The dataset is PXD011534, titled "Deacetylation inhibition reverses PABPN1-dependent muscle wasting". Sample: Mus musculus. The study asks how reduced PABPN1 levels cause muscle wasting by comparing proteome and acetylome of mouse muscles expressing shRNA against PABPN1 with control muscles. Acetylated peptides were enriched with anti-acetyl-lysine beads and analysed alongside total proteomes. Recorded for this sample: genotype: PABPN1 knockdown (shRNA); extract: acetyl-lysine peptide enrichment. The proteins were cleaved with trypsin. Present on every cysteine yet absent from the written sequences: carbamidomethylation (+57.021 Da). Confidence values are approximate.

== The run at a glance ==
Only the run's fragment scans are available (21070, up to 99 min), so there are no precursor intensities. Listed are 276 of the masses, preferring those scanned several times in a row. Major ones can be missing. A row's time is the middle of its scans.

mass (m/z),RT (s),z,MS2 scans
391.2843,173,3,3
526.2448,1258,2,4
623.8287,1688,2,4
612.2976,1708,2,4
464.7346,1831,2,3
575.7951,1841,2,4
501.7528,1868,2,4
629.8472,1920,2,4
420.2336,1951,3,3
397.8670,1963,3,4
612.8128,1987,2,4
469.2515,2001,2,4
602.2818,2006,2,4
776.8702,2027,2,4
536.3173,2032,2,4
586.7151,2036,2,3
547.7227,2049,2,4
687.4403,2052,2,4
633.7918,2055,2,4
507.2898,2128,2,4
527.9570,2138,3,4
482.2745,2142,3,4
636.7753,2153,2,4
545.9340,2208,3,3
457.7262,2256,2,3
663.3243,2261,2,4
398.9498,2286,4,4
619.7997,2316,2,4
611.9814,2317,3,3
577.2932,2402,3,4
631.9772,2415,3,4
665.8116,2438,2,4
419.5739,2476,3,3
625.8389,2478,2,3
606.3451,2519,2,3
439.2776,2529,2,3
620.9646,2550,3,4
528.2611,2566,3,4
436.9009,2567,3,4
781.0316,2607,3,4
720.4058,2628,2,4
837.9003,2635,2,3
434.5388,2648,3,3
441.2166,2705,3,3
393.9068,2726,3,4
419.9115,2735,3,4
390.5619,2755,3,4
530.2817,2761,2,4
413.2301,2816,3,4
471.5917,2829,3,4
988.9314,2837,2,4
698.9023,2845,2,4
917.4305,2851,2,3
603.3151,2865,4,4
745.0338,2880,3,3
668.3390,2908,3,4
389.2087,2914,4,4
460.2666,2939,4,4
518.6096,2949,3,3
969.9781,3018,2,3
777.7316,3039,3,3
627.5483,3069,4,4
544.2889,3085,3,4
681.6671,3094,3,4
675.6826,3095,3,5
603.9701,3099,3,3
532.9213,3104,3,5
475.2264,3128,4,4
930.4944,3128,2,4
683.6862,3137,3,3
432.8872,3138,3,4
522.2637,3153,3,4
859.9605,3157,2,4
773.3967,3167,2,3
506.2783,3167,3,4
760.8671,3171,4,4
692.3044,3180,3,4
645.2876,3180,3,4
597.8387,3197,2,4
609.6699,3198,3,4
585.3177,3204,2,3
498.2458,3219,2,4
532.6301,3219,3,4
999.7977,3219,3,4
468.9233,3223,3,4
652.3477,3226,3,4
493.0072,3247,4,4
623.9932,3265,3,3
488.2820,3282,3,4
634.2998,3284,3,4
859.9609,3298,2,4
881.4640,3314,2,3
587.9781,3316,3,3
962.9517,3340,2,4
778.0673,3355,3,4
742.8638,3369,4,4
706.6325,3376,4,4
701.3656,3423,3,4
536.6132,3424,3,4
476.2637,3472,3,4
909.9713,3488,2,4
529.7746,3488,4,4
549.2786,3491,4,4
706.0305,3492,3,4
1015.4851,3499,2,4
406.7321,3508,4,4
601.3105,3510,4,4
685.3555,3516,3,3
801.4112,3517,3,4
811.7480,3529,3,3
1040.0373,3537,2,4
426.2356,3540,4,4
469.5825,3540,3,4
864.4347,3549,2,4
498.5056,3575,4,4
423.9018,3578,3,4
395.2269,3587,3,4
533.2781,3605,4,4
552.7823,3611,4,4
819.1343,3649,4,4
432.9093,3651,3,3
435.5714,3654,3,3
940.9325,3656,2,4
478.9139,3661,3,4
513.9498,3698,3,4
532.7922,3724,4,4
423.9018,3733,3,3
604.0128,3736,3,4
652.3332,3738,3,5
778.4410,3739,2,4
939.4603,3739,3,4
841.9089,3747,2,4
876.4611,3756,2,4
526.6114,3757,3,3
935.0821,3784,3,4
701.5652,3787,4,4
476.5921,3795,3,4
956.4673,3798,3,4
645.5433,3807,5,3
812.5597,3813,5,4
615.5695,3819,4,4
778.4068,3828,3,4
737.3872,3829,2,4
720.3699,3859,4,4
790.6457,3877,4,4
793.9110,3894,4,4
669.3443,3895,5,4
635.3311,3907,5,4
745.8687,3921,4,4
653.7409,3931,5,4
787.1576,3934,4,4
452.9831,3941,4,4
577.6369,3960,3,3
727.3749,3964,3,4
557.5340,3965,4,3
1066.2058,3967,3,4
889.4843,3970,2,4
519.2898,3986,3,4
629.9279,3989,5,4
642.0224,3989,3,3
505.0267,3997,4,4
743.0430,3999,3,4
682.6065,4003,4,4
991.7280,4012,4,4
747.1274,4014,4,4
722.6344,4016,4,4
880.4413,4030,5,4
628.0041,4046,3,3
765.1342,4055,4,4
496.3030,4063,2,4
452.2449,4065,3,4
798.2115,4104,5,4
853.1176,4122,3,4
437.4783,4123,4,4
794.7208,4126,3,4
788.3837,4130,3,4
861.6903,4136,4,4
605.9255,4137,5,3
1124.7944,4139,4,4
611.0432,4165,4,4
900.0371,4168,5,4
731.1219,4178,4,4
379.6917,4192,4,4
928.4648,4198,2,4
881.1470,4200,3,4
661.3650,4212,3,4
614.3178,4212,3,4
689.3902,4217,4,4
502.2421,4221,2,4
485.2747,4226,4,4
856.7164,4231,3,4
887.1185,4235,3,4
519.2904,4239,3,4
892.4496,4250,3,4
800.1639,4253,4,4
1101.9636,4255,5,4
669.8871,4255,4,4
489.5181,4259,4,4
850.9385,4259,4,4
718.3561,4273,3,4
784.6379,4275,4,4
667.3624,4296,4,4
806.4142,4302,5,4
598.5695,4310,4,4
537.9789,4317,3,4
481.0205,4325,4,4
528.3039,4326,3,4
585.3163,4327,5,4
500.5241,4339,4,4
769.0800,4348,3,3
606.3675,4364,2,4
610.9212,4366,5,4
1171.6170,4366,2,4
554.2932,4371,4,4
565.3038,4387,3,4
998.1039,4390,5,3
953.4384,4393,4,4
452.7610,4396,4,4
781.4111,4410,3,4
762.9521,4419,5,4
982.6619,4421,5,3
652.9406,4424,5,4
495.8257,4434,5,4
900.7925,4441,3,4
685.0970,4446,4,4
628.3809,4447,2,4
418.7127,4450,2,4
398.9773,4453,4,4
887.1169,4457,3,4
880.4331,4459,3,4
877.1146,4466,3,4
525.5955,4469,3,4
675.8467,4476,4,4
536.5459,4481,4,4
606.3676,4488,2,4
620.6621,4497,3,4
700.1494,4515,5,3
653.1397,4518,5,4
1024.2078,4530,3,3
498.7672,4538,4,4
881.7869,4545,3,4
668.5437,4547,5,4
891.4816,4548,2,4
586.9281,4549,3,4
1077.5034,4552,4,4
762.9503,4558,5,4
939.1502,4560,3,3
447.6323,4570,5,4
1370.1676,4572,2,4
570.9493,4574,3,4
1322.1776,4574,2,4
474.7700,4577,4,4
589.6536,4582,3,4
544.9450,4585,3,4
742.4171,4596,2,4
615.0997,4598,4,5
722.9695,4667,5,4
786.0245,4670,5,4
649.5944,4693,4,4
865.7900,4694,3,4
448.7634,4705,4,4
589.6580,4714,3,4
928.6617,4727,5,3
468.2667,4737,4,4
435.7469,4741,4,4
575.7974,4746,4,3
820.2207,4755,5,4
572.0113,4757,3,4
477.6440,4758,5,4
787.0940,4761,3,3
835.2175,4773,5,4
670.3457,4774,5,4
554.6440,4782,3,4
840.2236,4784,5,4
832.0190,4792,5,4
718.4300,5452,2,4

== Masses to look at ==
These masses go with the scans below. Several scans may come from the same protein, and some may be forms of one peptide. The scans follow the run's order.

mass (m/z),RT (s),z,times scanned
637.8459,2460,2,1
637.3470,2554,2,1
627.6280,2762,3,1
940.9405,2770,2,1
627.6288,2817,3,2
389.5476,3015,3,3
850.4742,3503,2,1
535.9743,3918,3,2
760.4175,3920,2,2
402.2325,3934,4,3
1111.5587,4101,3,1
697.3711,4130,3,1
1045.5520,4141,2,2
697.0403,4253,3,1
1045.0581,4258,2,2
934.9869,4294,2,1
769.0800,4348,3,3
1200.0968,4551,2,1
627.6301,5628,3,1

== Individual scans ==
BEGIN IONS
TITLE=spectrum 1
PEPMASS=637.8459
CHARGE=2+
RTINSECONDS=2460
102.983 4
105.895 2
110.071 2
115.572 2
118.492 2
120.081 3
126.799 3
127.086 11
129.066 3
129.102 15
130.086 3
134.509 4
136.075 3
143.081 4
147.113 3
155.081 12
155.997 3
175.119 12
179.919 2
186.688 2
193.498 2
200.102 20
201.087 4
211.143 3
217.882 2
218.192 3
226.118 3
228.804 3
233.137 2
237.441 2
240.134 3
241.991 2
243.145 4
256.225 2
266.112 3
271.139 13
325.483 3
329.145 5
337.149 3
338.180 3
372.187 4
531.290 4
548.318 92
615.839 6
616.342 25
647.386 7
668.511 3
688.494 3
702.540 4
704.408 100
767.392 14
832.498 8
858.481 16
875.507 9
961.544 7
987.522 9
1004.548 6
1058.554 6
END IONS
Peptide call: AGAAEK(+42.01)GVPLYR with an M+1 precursor (confidence 99%)
From: Beta-enolase (Eno3, P21550)
Assigned peaks: y1 +R at 175.119; y2 +Y at 338.180; y4 +PL at 548.318; y5 +V at 647.386; y6 +G at 704.408; b2 +AG at 129.066; b3 +A at 200.102; b4 +A at 271.139; y4-NH3 at 531.290; a4 at 243.145; internal AA at 143.081; internal AE at 201.087; internal PL at 211.143; internal GAAE at 329.145; Imm-Y at 136.075

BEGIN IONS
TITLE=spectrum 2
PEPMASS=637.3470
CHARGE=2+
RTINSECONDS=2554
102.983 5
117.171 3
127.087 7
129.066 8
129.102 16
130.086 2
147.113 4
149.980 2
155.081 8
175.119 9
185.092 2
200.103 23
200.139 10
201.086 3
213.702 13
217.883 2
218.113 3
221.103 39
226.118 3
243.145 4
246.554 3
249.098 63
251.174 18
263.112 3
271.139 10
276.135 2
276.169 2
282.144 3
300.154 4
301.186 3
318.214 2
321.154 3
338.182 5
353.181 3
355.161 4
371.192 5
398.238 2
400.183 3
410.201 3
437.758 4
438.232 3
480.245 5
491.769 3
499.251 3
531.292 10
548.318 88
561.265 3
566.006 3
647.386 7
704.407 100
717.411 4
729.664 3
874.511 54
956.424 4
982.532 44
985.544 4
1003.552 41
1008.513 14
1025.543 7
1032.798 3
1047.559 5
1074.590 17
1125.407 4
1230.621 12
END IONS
Peptide call: AGAAEK(+42.01)GVPLYR (confidence 99%)
From: Beta-enolase (Eno3, P21550)
Assigned peaks: y1 +R at 175.119; y2 +Y at 338.182; y4 +PL at 548.318; y5 +V at 647.386; y6 +G at 704.407; y7 +K(+42.01) at 874.511; y7^2 at 437.758; y8 +E at 1003.552; y9 +A at 1074.590; b2 +AG at 129.066; b3 +A at 200.103; b4 +A at 271.139; b5 +E at 400.183; y2-NH3 at 321.154; y4-NH3 at 531.292; y8-H2O at 985.544; a4 at 243.145; internal AE at 201.086; internal EK(+42.01)-H2O at 282.144; internal EK(+42.01) at 300.154; internal AEK(+42.01)-H2O at 353.181; internal AEK(+42.01) at 371.192

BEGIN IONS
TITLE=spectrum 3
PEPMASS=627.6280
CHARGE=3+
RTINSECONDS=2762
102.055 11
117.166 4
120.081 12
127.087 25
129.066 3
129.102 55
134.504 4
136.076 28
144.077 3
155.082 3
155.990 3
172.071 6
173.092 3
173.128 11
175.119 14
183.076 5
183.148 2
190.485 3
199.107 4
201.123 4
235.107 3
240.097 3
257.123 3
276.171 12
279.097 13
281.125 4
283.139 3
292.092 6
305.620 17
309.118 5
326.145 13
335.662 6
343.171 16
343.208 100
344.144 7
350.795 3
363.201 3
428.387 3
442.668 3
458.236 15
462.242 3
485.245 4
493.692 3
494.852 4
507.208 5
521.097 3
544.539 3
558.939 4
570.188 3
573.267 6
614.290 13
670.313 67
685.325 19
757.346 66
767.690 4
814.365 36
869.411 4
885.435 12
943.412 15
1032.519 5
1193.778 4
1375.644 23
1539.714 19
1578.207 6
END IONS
Peptide call: NGK(+42.01)YDLDFKSPDDPAR with an M+1 precursor (confidence 85%); N(+0.98)GK(+42.01)YDLDFKSPDDPAR (confidence 10%)
From: Beta-enolase (Eno3, P21550)
Assigned peaks, taking the likeliest candidate: y1 +R at 175.119; y3 +PA at 343.208; y4 +D at 458.236; y5 +D at 573.267; y6 +P at 670.313; y6^2 at 335.662; y7 +S at 757.346; y8 +K at 885.435; y9 +F at 1032.519; y12 +DLD at 1375.644; b2 +NG at 172.071; a2 at 144.077; internal FK at 276.171; internal YD at 279.097; internal DLD at 344.144; internal FKS at 363.201; internal YDLD at 507.208; Imm-F at 120.081; Imm-Y at 136.076

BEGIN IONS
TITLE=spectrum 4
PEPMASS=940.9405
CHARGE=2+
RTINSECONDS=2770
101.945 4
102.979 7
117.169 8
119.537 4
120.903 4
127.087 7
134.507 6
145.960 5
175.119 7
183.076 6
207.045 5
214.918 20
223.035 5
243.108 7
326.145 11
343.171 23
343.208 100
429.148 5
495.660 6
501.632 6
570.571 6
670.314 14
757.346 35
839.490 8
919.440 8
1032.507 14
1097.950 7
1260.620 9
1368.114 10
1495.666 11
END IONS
Peptide call: NGK(+42.01)YDLDFKSPDDPAR with an M+1 precursor (confidence 70%); N(+0.98)GK(+42.01)YDLDFKSPDDPAR (confidence 15%)
From: Beta-enolase (Eno3, P21550)
Assigned peaks, taking the likeliest candidate: y1 +R at 175.119; y3 +PA at 343.208; y6 +PDD at 670.314; y7 +S at 757.346; y9 +FK at 1032.507; y11 +LD at 1260.620

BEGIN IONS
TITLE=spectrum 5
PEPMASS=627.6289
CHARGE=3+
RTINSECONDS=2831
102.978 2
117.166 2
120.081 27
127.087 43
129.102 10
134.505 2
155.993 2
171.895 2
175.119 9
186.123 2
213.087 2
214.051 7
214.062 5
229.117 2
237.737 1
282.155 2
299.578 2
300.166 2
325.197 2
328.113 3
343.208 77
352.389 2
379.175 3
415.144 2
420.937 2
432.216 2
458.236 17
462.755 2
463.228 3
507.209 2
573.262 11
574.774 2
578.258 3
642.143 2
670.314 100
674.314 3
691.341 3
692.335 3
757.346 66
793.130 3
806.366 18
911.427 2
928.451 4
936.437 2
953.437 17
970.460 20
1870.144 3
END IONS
Peptide call: NGKYDLDFK(+42.01)SPDDPAR with an M+1 precursor (confidence 99%)
From: Beta-enolase (Eno3, P21550)
Assigned peaks: y1 +R at 175.119; y3 +PA at 343.208; y4 +D at 458.236; y5 +D at 573.262; y6 +P at 670.314; y7 +S at 757.346; y7^2 at 379.175; b3 +NGK at 300.166; b4 +Y at 463.228; b5 +D at 578.258; b6 +L at 691.341; b7 +D at 806.366; b8 +F at 953.437; y3-H2O at 325.197; b3-H2O at 282.155; b6-NH3 at 674.314; internal GK at 186.123; internal PD at 213.087; internal DL at 229.117; internal PDD at 328.113; internal SPDD at 415.144; internal YDLD at 507.209; Imm-F at 120.081

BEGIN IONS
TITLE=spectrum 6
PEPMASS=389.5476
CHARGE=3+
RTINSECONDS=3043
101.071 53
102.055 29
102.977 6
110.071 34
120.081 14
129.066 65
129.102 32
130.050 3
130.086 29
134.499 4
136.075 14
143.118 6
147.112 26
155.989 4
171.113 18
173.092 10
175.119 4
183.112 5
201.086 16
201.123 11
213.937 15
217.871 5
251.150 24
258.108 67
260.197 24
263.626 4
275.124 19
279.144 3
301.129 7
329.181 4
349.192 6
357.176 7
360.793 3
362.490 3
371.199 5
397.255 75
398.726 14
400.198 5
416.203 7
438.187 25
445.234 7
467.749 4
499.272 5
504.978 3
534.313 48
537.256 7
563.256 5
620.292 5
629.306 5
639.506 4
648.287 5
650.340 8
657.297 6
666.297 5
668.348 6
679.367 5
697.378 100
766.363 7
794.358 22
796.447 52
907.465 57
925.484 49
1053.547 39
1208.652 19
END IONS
Peptide call: IGAEVYHHLK (confidence 99%)
From: Beta-enolase (Eno3, P21550)
Assigned peaks: y1 +K at 147.112; y2 +L at 260.197; y3 +H at 397.255; y4 +H at 534.313; y5 +Y at 697.378; y5^2 at 349.192; y6 +V at 796.447; y6^2 at 398.726; y7 +E at 925.484; y9 +GA at 1053.547; b2 +IG at 171.113; y1-H2O at 129.102; y1-NH3 at 130.086; a2 at 143.118; internal GA-CO at 101.071; internal GA at 129.066; internal AE-CO at 173.092; internal AE at 201.086; internal HL at 251.150; internal GAE at 258.108; internal HH at 275.124; internal YH at 301.129; internal GAEV at 357.176; internal VYH at 400.198; internal YHH at 438.187; internal VYHH at 537.256; Imm-E at 102.055; Imm-H at 110.071; Imm-Y at 136.075

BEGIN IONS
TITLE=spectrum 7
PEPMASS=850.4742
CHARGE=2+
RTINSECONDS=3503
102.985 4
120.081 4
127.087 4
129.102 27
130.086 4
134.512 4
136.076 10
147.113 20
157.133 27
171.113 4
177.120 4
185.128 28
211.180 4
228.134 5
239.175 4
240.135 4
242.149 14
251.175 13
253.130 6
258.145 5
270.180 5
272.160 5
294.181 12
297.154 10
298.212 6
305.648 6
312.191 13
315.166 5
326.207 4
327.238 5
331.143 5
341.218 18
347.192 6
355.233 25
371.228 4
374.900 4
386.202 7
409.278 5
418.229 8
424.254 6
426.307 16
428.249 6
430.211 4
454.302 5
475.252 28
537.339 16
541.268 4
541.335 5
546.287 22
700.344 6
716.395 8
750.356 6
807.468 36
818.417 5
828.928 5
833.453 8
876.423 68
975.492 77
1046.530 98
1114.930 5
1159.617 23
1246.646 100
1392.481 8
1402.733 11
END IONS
Peptide call: AILGVSLAVCK(+42.01)AGAAEK (confidence 99%)
From: Beta-enolase (Eno3, P21550)
Assigned peaks: y1 +K at 147.113; y3 +AE at 347.192; y4 +A at 418.229; y5 +G at 475.252; y6 +A at 546.287; y7 +K(+42.01) at 716.395; y8 +C at 876.423; y9 +V at 975.492; y10 +A at 1046.530; y11 +L at 1159.617; y12 +S at 1246.646; y14 +GV at 1402.733; b2 +AI at 185.128; b3 +L at 298.212; b4 +G at 355.233; b5 +V at 454.302; b6 +S at 541.335; y1-H2O at 129.102; y1-NH3 at 130.086; y2-H2O at 258.145; a2 at 157.133; a4 at 327.238; a5 at 426.307; internal LG at 171.113; internal K(+42.01)A at 242.149; internal LGV at 270.180; internal SLA at 272.160; internal CK(+42.01) at 331.143; internal VSLA at 371.228; internal VCK(+42.01) at 430.211

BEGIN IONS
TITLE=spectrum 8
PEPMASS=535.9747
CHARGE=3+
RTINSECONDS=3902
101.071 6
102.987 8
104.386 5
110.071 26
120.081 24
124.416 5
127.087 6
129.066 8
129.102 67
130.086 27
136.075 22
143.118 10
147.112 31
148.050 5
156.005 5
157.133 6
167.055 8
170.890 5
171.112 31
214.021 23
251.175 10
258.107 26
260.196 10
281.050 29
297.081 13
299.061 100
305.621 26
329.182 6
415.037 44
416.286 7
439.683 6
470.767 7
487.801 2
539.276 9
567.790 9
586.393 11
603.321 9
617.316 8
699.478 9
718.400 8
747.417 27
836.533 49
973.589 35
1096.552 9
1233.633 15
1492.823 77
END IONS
Against scan 6, this peptide measures about 439.28 Da heavier. Shared peaks include that scan's b2, y1 and y2. Moved by the same mass: that scan's y3 to 836.533 (y7 here), y4 to 973.589 (y8 here), y9 to 1492.823 (y13 here).
Peptide call: IGAEVYHHLK(+42.01)GVIK (confidence 99%)
From: Beta-enolase (Eno3, P21550)
Assigned peaks: y1 +K at 147.112; y2 +I at 260.196; y4 +GV at 416.286; y5 +K(+42.01) at 586.393; y6 +L at 699.478; y7 +H at 836.533; y8 +H at 973.589; y12^2 at 718.400; y13 +G at 1492.823; b2 +IG at 171.112; y1-H2O at 129.102; y1-NH3 at 130.086; a2 at 143.118; internal GAE at 258.107; Imm-H at 110.071; Imm-Y at 136.075

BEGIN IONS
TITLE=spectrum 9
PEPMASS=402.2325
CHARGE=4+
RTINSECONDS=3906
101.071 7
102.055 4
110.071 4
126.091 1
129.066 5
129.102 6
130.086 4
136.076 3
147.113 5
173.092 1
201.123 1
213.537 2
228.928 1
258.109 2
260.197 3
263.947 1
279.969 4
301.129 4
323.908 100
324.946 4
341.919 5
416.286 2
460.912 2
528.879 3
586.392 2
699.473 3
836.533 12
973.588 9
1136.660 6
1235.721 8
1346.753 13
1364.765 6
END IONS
The same neutral mass as scan 8, at another charge and at about the same time. Recurring here: scan 8's y1, y2, y4, y5, y6, y7 and y8.
Peptide call: IGAEVYHHLK(+42.01)GVIK (confidence 99%)
From: Beta-enolase (Eno3, P21550)
Assigned peaks: y1 +K at 147.113; y2 +I at 260.197; y4 +GV at 416.286; y5 +K(+42.01) at 586.392; y6 +L at 699.473; y7 +H at 836.533; y8 +H at 973.588; y9 +Y at 1136.660; y10 +V at 1235.721; y11 +E at 1364.765; y1-H2O at 129.102; y1-NH3 at 130.086; y11-H2O at 1346.753; internal GAE at 258.109; Imm-E at 102.055; Imm-H at 110.071; Imm-K(ac)-NH3 at 126.091; Imm-Y at 136.076

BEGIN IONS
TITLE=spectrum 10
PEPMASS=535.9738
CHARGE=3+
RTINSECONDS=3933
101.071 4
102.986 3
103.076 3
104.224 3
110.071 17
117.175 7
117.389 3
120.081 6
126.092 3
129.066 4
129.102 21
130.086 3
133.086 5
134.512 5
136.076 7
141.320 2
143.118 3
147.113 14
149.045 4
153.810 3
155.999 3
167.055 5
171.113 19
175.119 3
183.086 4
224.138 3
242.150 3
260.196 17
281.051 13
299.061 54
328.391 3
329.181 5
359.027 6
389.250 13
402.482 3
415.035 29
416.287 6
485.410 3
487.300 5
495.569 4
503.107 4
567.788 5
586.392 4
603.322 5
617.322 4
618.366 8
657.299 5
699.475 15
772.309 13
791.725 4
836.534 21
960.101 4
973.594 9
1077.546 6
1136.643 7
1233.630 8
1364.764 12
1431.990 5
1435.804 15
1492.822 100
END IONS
Same neutral mass as scan 9, in a different charge state and at about the same time. The peaks in common include that scan's y1, y2, y4, y5, y6, y7, y8 and y11.
Peptide call: IGAEVYHHLK(+42.01)GVIK (confidence 99%)
From: Beta-enolase (Eno3, P21550)
Assigned peaks: y1 +K at 147.113; y2 +I at 260.196; y4 +GV at 416.287; y5 +K(+42.01) at 586.392; y6 +L at 699.475; y7 +H at 836.534; y8 +H at 973.594; y8^2 at 487.300; y10^2 +VY at 618.366; y11 +E at 1364.764; y12 +A at 1435.804; y13 +G at 1492.822; b2 +IG at 171.113; b3 +A at 242.150; y1-H2O at 129.102; y1-NH3 at 130.086; b3-H2O at 224.138; a2 at 143.118; internal GA-CO at 101.071; internal GA at 129.066; Imm-H at 110.071; Imm-K(ac)-NH3 at 126.092; Imm-Y at 136.076

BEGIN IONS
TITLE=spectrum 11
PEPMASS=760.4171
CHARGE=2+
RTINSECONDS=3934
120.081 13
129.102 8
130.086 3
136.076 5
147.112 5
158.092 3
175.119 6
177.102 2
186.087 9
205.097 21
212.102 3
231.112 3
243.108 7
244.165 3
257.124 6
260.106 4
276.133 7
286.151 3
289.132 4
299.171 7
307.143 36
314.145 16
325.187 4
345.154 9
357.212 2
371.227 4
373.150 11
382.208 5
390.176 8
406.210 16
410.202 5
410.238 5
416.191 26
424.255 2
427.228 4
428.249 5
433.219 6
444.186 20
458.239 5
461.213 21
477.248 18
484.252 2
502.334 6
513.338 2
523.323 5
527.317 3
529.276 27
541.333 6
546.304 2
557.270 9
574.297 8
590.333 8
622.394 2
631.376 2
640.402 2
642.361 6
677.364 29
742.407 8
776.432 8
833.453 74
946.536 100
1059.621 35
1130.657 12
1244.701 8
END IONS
Peptide call: FGANAILGVSLAVCK (confidence 99%)
From: Beta-enolase (Eno3, P21550) (or a close relative)
Assigned peaks: y1 +K at 147.112; y2 +C at 307.143; y3 +V at 406.210; y4 +A at 477.248; y5 +L at 590.333; y6 +S at 677.364; y7 +V at 776.432; y8 +G at 833.453; y9 +L at 946.536; y10 +I at 1059.621; y11 +A at 1130.657; y12 +N at 1244.701; b2 +FG at 205.097; b3 +A at 276.133; b4 +N at 390.176; b5 +A at 461.213; b6 +I at 574.297; y1-H2O at 129.102; y1-NH3 at 130.086; y2-H2O at 289.132; b4-NH3 at 373.150; b5-NH3 at 444.186; b6-NH3 at 557.270; a2 at 177.102; a5 at 433.219; a6 at 546.304; internal AN-CO at 158.092; internal AN at 186.087; internal GAN at 243.108; internal ANA at 257.124; internal VC at 260.106; internal NAI at 299.171; internal GANA at 314.145; internal LGVS at 357.212; internal VSLA at 371.227; Imm-F at 120.081

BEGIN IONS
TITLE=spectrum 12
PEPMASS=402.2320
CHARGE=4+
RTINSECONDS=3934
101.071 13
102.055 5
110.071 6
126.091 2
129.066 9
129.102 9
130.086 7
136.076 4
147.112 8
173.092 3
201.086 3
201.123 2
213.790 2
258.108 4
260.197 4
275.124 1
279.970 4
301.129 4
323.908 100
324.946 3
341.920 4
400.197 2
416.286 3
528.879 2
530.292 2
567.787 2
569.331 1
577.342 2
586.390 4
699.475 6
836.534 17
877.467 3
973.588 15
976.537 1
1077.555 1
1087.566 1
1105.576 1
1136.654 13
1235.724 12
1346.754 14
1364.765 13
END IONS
The same neutral mass as scan 10, in a different charge state and at about the same time. Recurring here: that scan's y1, y2, y4, y5, y6, y7, y8 and y11.
Peptide call: IGAEVYHHLK(+42.01)GVIK (confidence 99%)
From: Beta-enolase (Eno3, P21550)
Assigned peaks: y1 +K at 147.112; y2 +I at 260.197; y4 +GV at 416.286; y5 +K(+42.01) at 586.390; y6 +L at 699.475; y7 +H at 836.534; y8 +H at 973.588; y9 +Y at 1136.654; y10 +V at 1235.724; y11 +E at 1364.765; y1-H2O at 129.102; y1-NH3 at 130.086; y11-H2O at 1346.754; internal GA-CO at 101.071; internal GA at 129.066; internal AE-CO at 173.092; internal AE at 201.086; internal GAE at 258.108; internal HH at 275.124; internal YH at 301.129; internal VYH at 400.197; Imm-E at 102.055; Imm-H at 110.071; Imm-K(ac)-NH3 at 126.091; Imm-Y at 136.076

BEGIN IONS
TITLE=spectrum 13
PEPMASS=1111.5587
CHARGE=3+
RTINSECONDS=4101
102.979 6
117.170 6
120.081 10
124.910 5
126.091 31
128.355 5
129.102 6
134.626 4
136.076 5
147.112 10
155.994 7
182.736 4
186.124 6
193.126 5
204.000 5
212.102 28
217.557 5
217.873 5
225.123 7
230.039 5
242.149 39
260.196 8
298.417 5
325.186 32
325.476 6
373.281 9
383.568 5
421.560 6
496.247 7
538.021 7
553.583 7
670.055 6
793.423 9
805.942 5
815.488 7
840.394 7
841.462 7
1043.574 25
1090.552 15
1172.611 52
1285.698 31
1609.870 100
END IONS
Peptide call: AK(+42.01)YGKDATNVGDEGGFAPNILENNEALELLK (confidence 85%)
From: Beta-enolase (Eno3, P21550)
Assigned peaks: y1 +K at 147.112; y2 +L at 260.196; y3 +L at 373.281; y7 at 815.488; y9 +NN at 1043.574; y10 +E at 1172.611; y11 +L at 1285.698; y14 +PNI at 1609.870; b2 +AK(+42.01) at 242.149; b9^2 at 496.247; b10 +V at 1090.552; y1-H2O at 129.102; b2-NH3 at 225.123; internal GK at 186.124; internal PN at 212.102; internal PNI at 325.186; Imm-F at 120.081; Imm-K(ac)-NH3 at 126.091; Imm-Y at 136.076

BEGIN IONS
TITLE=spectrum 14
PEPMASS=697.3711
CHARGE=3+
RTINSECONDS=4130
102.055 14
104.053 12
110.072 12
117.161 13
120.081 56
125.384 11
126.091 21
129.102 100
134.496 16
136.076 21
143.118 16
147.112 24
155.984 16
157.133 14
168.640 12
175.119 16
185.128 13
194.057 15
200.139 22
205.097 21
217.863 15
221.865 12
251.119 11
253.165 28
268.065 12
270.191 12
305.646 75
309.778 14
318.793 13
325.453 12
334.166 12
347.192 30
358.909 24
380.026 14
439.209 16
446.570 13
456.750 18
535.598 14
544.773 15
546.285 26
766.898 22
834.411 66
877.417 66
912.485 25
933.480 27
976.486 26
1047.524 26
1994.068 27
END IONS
Peptide call: FGANAILGVSLAVCK(+43.01)AGAAEK (confidence 40%)
From: Beta-enolase (Eno3, P21550), if the peptide is right
Assigned peaks: y1 +K at 147.112; y3 +AE at 347.192; y6 +AGA at 546.285; y8 +CK(+43.01) at 877.417; y8^2 at 439.209; y9 +V at 976.486; y10 +A at 1047.524; b2 +FG at 205.097; y1-H2O at 129.102; b10-H2O at 912.485; Imm-E at 102.055; Imm-F at 120.081

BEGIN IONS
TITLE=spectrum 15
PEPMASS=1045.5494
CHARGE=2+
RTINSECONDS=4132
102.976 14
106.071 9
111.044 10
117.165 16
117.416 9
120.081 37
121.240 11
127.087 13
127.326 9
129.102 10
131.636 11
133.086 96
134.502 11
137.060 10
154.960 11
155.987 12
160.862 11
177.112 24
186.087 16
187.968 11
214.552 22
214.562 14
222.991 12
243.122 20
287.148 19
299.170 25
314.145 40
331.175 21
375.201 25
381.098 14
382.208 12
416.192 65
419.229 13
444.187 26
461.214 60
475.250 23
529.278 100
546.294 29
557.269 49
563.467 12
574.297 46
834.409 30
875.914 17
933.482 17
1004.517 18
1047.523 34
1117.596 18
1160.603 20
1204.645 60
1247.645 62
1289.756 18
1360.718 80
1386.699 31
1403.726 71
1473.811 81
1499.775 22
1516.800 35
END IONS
Peptide call: unidentified

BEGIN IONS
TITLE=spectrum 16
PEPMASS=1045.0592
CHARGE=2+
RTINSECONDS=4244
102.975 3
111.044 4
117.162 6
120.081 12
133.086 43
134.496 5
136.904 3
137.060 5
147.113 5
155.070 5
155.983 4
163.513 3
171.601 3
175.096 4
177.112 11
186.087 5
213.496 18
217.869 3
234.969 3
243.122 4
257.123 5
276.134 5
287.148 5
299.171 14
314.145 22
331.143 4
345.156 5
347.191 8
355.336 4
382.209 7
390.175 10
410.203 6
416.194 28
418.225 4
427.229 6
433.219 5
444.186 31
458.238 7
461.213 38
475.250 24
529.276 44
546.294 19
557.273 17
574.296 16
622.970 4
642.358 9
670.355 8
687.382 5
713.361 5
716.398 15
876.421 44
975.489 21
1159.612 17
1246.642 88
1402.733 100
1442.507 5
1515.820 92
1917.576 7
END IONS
Against scan 7, the neutral mass is about 389.17 Da heavier. The peaks in common include that scan's y4, y5, y7, y8, y9, y11, y12 and y14. Moved by the same mass: that scan's b2 to 574.296 (b6 here), b3 to 687.382 (b7 here).
Peptide call: FGANAILGVSLAVCK(+42.01)AGAAEK (confidence 99%)
From: Beta-enolase (Eno3, P21550)
Assigned peaks: y1 +K at 147.113; y3 +AE at 347.191; y4 +A at 418.225; y5 +G at 475.250; y7 +K(+42.01)A at 716.398; y8 +C at 876.421; y9 +V at 975.489; y11 +LA at 1159.612; y12 +S at 1246.642; y14 +GV at 1402.733; y15 +L at 1515.820; b3 +FGA at 276.134; b4 +N at 390.175; b5 +A at 461.213; b6 +I at 574.296; b7 +L at 687.382; b5-NH3 at 444.186; b6-NH3 at 557.273; b7-NH3 at 670.355; a5 at 433.219; internal AN at 186.087; internal ANA at 257.123; internal NAI at 299.171; internal GANA at 314.145; internal CK(+42.01) at 331.143; Imm-F at 120.081

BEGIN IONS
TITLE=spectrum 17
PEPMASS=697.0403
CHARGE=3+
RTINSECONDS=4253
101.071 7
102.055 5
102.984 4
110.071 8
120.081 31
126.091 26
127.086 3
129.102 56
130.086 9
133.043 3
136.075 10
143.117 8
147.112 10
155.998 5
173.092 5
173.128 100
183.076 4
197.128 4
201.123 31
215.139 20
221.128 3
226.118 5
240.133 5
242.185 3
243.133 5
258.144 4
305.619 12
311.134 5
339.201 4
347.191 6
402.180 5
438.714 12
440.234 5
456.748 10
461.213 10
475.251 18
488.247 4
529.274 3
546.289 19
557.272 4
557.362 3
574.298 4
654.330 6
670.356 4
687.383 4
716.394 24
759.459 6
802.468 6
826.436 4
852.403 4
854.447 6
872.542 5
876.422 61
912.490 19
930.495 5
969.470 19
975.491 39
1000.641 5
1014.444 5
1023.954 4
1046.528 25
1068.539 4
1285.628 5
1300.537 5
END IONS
The same neutral mass as scan 16, at another charge and at about the same time. Recurring here: scan 16's b6, b7, y1, y3, y5, y7, y8 and y9.
Peptide call: FGANAILGVSLAVCK(+42.01)AGAAEK (confidence 99%)
From: Beta-enolase (Eno3, P21550)
Assigned peaks: y1 +K at 147.112; y3 +AE at 347.191; y5 +GA at 475.251; y6 +A at 546.289; y7 +K(+42.01) at 716.394; y8 +C at 876.422; y8^2 at 438.714; y9 +V at 975.491; y9^2 at 488.247; y10 +A at 1046.528; b5 at 461.213; b6 +I at 574.298; b7 +L at 687.383; b10 +GVS at 930.495; y1-H2O at 129.102; y1-NH3 at 130.086; y2-H2O at 258.144; b6-NH3 at 557.272; b7-NH3 at 670.356; b9-NH3 at 826.436; b10-H2O at 912.490; internal SL-CO at 173.128; internal SL at 201.123; internal CK(+42.01)A at 402.180; Imm-E at 102.055; Imm-F at 120.081; Imm-K(ac)-NH3 at 126.091; Imm-C(cam) at 133.043; Imm-K(ac) at 143.117

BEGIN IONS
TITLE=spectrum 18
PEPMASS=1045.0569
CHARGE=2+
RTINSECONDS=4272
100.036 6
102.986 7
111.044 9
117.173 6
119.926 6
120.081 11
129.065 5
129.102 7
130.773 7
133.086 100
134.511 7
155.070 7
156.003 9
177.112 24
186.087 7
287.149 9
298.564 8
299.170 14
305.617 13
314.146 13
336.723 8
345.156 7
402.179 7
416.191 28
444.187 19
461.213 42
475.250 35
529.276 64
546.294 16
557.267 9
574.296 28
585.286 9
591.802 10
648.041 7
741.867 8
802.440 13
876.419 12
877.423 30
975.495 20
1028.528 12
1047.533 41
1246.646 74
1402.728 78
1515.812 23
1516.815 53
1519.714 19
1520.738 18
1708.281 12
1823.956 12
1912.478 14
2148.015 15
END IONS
Same neutral mass as scan 17, in a different charge state and at about the same time. Shared peaks include that scan's b5, b6, y5, y6, y8 and y9.
Peptide call: FGANAILGVSLAVCK(+42.01)AGAAEK (confidence 90%)
From: Beta-enolase (Eno3, P21550)
Assigned peaks: y5 at 475.250; y6 +A at 546.294; y8 +CK(+42.01) at 876.419; y9 +V at 975.495; y12 +SLA at 1246.646; y14 +GV at 1402.728; y15 +L at 1515.812; b5 at 461.213; b6 +I at 574.296; y1-H2O at 129.102; y10-H2O at 1028.528; b5-NH3 at 444.187; b6-NH3 at 557.267; internal NAI at 299.170; internal GANA at 314.146; internal CK(+42.01)A at 402.179; Imm-F at 120.081

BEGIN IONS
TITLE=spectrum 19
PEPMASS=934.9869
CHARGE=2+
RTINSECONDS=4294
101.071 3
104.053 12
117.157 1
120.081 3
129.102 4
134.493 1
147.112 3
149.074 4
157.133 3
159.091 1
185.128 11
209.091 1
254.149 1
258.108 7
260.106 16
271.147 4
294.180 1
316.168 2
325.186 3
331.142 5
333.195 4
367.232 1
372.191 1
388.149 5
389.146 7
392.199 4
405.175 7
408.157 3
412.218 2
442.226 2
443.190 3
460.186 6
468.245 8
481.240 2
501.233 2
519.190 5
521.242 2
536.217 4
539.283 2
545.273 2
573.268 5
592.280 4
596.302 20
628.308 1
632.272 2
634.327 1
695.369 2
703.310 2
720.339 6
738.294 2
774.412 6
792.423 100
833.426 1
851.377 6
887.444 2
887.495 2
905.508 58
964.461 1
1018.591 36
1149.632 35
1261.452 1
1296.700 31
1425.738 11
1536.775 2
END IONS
Peptide call: LAMQEFMILPVGASSFK (confidence 99%)
From: Beta-enolase (Eno3, P21550)
Assigned peaks: y1 +K at 147.112; y2 +F at 294.180; y4 +SS at 468.245; y5 +A at 539.283; y6 +G at 596.302; y7 +V at 695.369; y8 +P at 792.423; y9 +L at 905.508; y10 +I at 1018.591; y11 +M at 1149.632; y12 +F at 1296.700; y13 +E at 1425.738; b2 +LA at 185.128; b3 +M at 316.168; b5 +QE at 573.268; b6 +F at 720.339; b7 +M at 851.377; b8 +I at 964.461; y1-H2O at 129.102; y8-H2O at 774.412; y9-H2O at 887.495; y14-NH3 at 1536.775; b6-NH3 at 703.310; a2 at 157.133; a5 at 545.273; internal PVG at 254.149; internal QE at 258.108; internal MQ at 260.106; internal PVGA at 325.186; internal AMQ at 331.142; internal LPVG at 367.232; internal MQE at 389.146; internal FMI at 392.199; internal QEF at 405.175; internal EFM at 408.157; internal PVGAS at 412.218; internal AMQE at 460.186; internal EFMI at 521.242; internal MQEF at 536.217; Imm-Q at 101.071; Imm-M at 104.053; Imm-F at 120.081

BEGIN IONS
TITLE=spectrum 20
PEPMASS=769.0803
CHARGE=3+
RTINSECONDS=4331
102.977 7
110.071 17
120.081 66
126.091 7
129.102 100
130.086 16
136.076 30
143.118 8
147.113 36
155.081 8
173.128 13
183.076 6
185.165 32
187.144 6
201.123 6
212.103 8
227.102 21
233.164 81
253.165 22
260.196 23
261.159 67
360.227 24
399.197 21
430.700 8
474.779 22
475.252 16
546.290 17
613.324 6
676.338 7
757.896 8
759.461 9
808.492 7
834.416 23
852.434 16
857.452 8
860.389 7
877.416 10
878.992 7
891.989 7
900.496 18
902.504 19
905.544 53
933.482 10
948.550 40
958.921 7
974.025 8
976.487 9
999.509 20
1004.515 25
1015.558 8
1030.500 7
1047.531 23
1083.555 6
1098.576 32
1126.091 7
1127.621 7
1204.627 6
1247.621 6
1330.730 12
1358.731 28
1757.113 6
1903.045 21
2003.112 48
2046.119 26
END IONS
Peptide call: SKFGANAILGVSLAVCK(+43.01)AGAAEK (confidence 30%)
From: Beta-enolase (Eno3, P21550), if the peptide is right
Assigned peaks: y1 +K at 147.113; y5 at 475.252; y6 +A at 546.290; y8 +CK(+43.01) at 877.416; y9 +V at 976.487; y10 +A at 1047.531; y12 +SL at 1247.621; b7 at 676.338; b9 +IL at 902.504; b21^2 at 1015.558; y1-H2O at 129.102; y1-NH3 at 130.086; y8-NH3 at 860.389; y8-NH3^2 at 430.700; y10-NH3 at 1030.500; b12-H2O at 1127.621; Imm-F at 120.081

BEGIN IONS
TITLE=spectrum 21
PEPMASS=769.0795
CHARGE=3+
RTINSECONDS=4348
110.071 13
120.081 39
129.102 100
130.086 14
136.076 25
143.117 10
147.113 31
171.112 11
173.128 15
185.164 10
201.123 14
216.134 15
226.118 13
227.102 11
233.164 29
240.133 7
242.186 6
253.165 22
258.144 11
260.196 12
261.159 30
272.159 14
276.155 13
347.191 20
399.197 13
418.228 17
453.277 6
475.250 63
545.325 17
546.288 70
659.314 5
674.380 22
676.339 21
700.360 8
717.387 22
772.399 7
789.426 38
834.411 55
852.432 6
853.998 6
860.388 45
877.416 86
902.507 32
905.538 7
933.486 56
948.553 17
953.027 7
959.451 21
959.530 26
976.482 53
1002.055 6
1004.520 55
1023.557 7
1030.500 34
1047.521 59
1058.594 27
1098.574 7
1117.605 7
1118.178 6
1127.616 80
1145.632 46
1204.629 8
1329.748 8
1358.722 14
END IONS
Relative to scan 16, the neutral mass is about 216.11 Da heavier. Recurring here: that scan's y1, y3, y4 and y5.
Peptide call: SKFGANAILGVSLAVCK(+43.01)AGAAEK (confidence 90%)
From: Beta-enolase (Eno3, P21550)
Assigned peaks: y1 +K at 147.113; y2 +E at 276.155; y3 +A at 347.191; y4 +A at 418.228; y5 +G at 475.250; y6 +A at 546.288; y7 +K(+43.01) at 717.387; y8 +C at 877.416; y9 +V at 976.482; y10 +A at 1047.521; b2 +SK at 216.134; b7 at 676.339; b8 +I at 789.426; b9 +L at 902.507; b10 +G at 959.530; b11 +V at 1058.594; b12 +S at 1145.632; b14 +LA at 1329.748; y1-H2O at 129.102; y1-NH3 at 130.086; y2-H2O at 258.144; y7-NH3 at 700.360; y8-NH3 at 860.388; y9-NH3 at 959.451; y10-NH3 at 1030.500; b7-NH3 at 659.314; b8-NH3 at 772.399; b12-H2O at 1127.616; internal LG-CO at 143.117; internal LG at 171.112; internal SL-CO at 173.128; internal SL at 201.123; internal SLA at 272.159; Imm-F at 120.081

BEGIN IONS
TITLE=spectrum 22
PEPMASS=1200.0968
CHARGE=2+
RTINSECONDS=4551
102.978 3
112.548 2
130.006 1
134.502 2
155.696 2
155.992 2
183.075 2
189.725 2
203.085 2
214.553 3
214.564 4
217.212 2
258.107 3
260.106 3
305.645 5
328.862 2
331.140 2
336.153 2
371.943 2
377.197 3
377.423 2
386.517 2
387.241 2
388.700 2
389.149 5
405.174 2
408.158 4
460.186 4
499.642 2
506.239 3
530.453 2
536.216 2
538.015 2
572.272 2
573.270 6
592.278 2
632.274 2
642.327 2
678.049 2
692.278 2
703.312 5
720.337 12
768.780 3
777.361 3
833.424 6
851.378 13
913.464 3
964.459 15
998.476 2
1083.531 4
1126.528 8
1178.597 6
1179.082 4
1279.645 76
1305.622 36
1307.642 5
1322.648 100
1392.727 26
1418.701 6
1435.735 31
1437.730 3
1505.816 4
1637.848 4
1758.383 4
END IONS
Peptide call: LAMQEFMILPVGASSFK(+43.01)EAMR (confidence 35%)
From: Beta-enolase (Eno3, P21550), if the peptide is right
Assigned peaks: y3 +AMR at 377.197; y4 +E at 506.239; y8 at 998.476; y10 +GA at 1126.528; y12 +PV at 1322.648; y13 +L at 1435.735; b5 at 573.270; b6 +F at 720.337; b7 +M at 851.378; b8 +I at 964.459; y12-NH3 at 1305.622; y13-NH3 at 1418.701; b6-NH3 at 703.312; internal AM at 203.085; internal QE at 258.107; internal MQ at 260.106; internal AMQ at 331.140; internal MQE at 389.149; internal QEF at 405.174; internal EFM at 408.158; internal AMQE at 460.186; internal MQEF at 536.216

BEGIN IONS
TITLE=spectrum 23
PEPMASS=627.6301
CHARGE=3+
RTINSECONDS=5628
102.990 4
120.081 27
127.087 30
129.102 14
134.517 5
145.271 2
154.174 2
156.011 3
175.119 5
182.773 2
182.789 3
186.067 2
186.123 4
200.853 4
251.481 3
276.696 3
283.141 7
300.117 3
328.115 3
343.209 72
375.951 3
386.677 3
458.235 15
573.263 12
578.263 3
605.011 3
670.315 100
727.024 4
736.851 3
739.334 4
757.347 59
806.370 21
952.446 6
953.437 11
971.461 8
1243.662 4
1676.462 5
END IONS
Peptide call: NGKYDLDFK(+42.01)SPDDPAR with an M+1 precursor (confidence 99%)
From: Beta-enolase (Eno3, P21550)
Assigned peaks: y1 +R at 175.119; y3 +PA at 343.209; y4 +D at 458.235; y5 +D at 573.263; y6 +P at 670.315; y7 +S at 757.347; b7 at 806.370; b8 +F at 953.437; y7-H2O at 739.334; b3-NH3 at 283.141; internal GK at 186.123; internal SPD at 300.117; internal PDD at 328.115; Imm-F at 120.081

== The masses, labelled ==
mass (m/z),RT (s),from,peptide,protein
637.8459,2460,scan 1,AGAAEK(+42.01)GVPLYR with an M+1 precursor,Eno3
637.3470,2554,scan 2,AGAAEK(+42.01)GVPLYR,Eno3
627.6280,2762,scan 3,NGK(+42.01)YDLDFKSPDDPAR with an M+1 precursor,Eno3
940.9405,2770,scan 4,NGK(+42.01)YDLDFKSPDDPAR with an M+1 precursor (uncertain),Eno3
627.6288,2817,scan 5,NGKYDLDFK(+42.01)SPDDPAR with an M+1 precursor,Eno3
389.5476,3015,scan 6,IGAEVYHHLK,Eno3
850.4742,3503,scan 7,AILGVSLAVCK(+42.01)AGAAEK,Eno3
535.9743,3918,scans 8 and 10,IGAEVYHHLK(+42.01)GVIK,Eno3
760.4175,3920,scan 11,FGANAILGVSLAVCK,Eno3 (or a close relative)
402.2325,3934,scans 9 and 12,IGAEVYHHLK(+42.01)GVIK,Eno3
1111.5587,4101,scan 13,AK(+42.01)YGKDATNVGDEGGFAPNILENNEALELLK,Eno3
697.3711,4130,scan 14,FGANAILGVSLAVCK(+43.01)AGAAEK (only a guess),"Eno3, if the peptide is right"
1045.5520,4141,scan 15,unlabelled,-
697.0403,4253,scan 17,FGANAILGVSLAVCK(+42.01)AGAAEK,Eno3
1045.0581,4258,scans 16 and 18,FGANAILGVSLAVCK(+42.01)AGAAEK,Eno3
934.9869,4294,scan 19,LAMQEFMILPVGASSFK,Eno3
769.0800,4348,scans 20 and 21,SKFGANAILGVSLAVCK(+43.01)AGAAEK,Eno3
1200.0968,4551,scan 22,LAMQEFMILPVGASSFK(+43.01)EAMR (only a guess),"Eno3, if the peptide is right"
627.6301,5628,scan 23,NGKYDLDFK(+42.01)SPDDPAR with an M+1 precursor,Eno3

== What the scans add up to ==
- Scans 1, 2, 3, 4, 5, 6, 7, 8, 9, 10, 11, 12, 13, 16, 17, 18, 19, 21 and 23: 10 peptides of Beta-enolase (Eno3, P21550). These scans cover residues 104-132, 163-179, 184-228 and 254-269 of its 434 residues. 1 of the peptides could also come from a close relative. Scans 14, 20 and 22 may belong here too.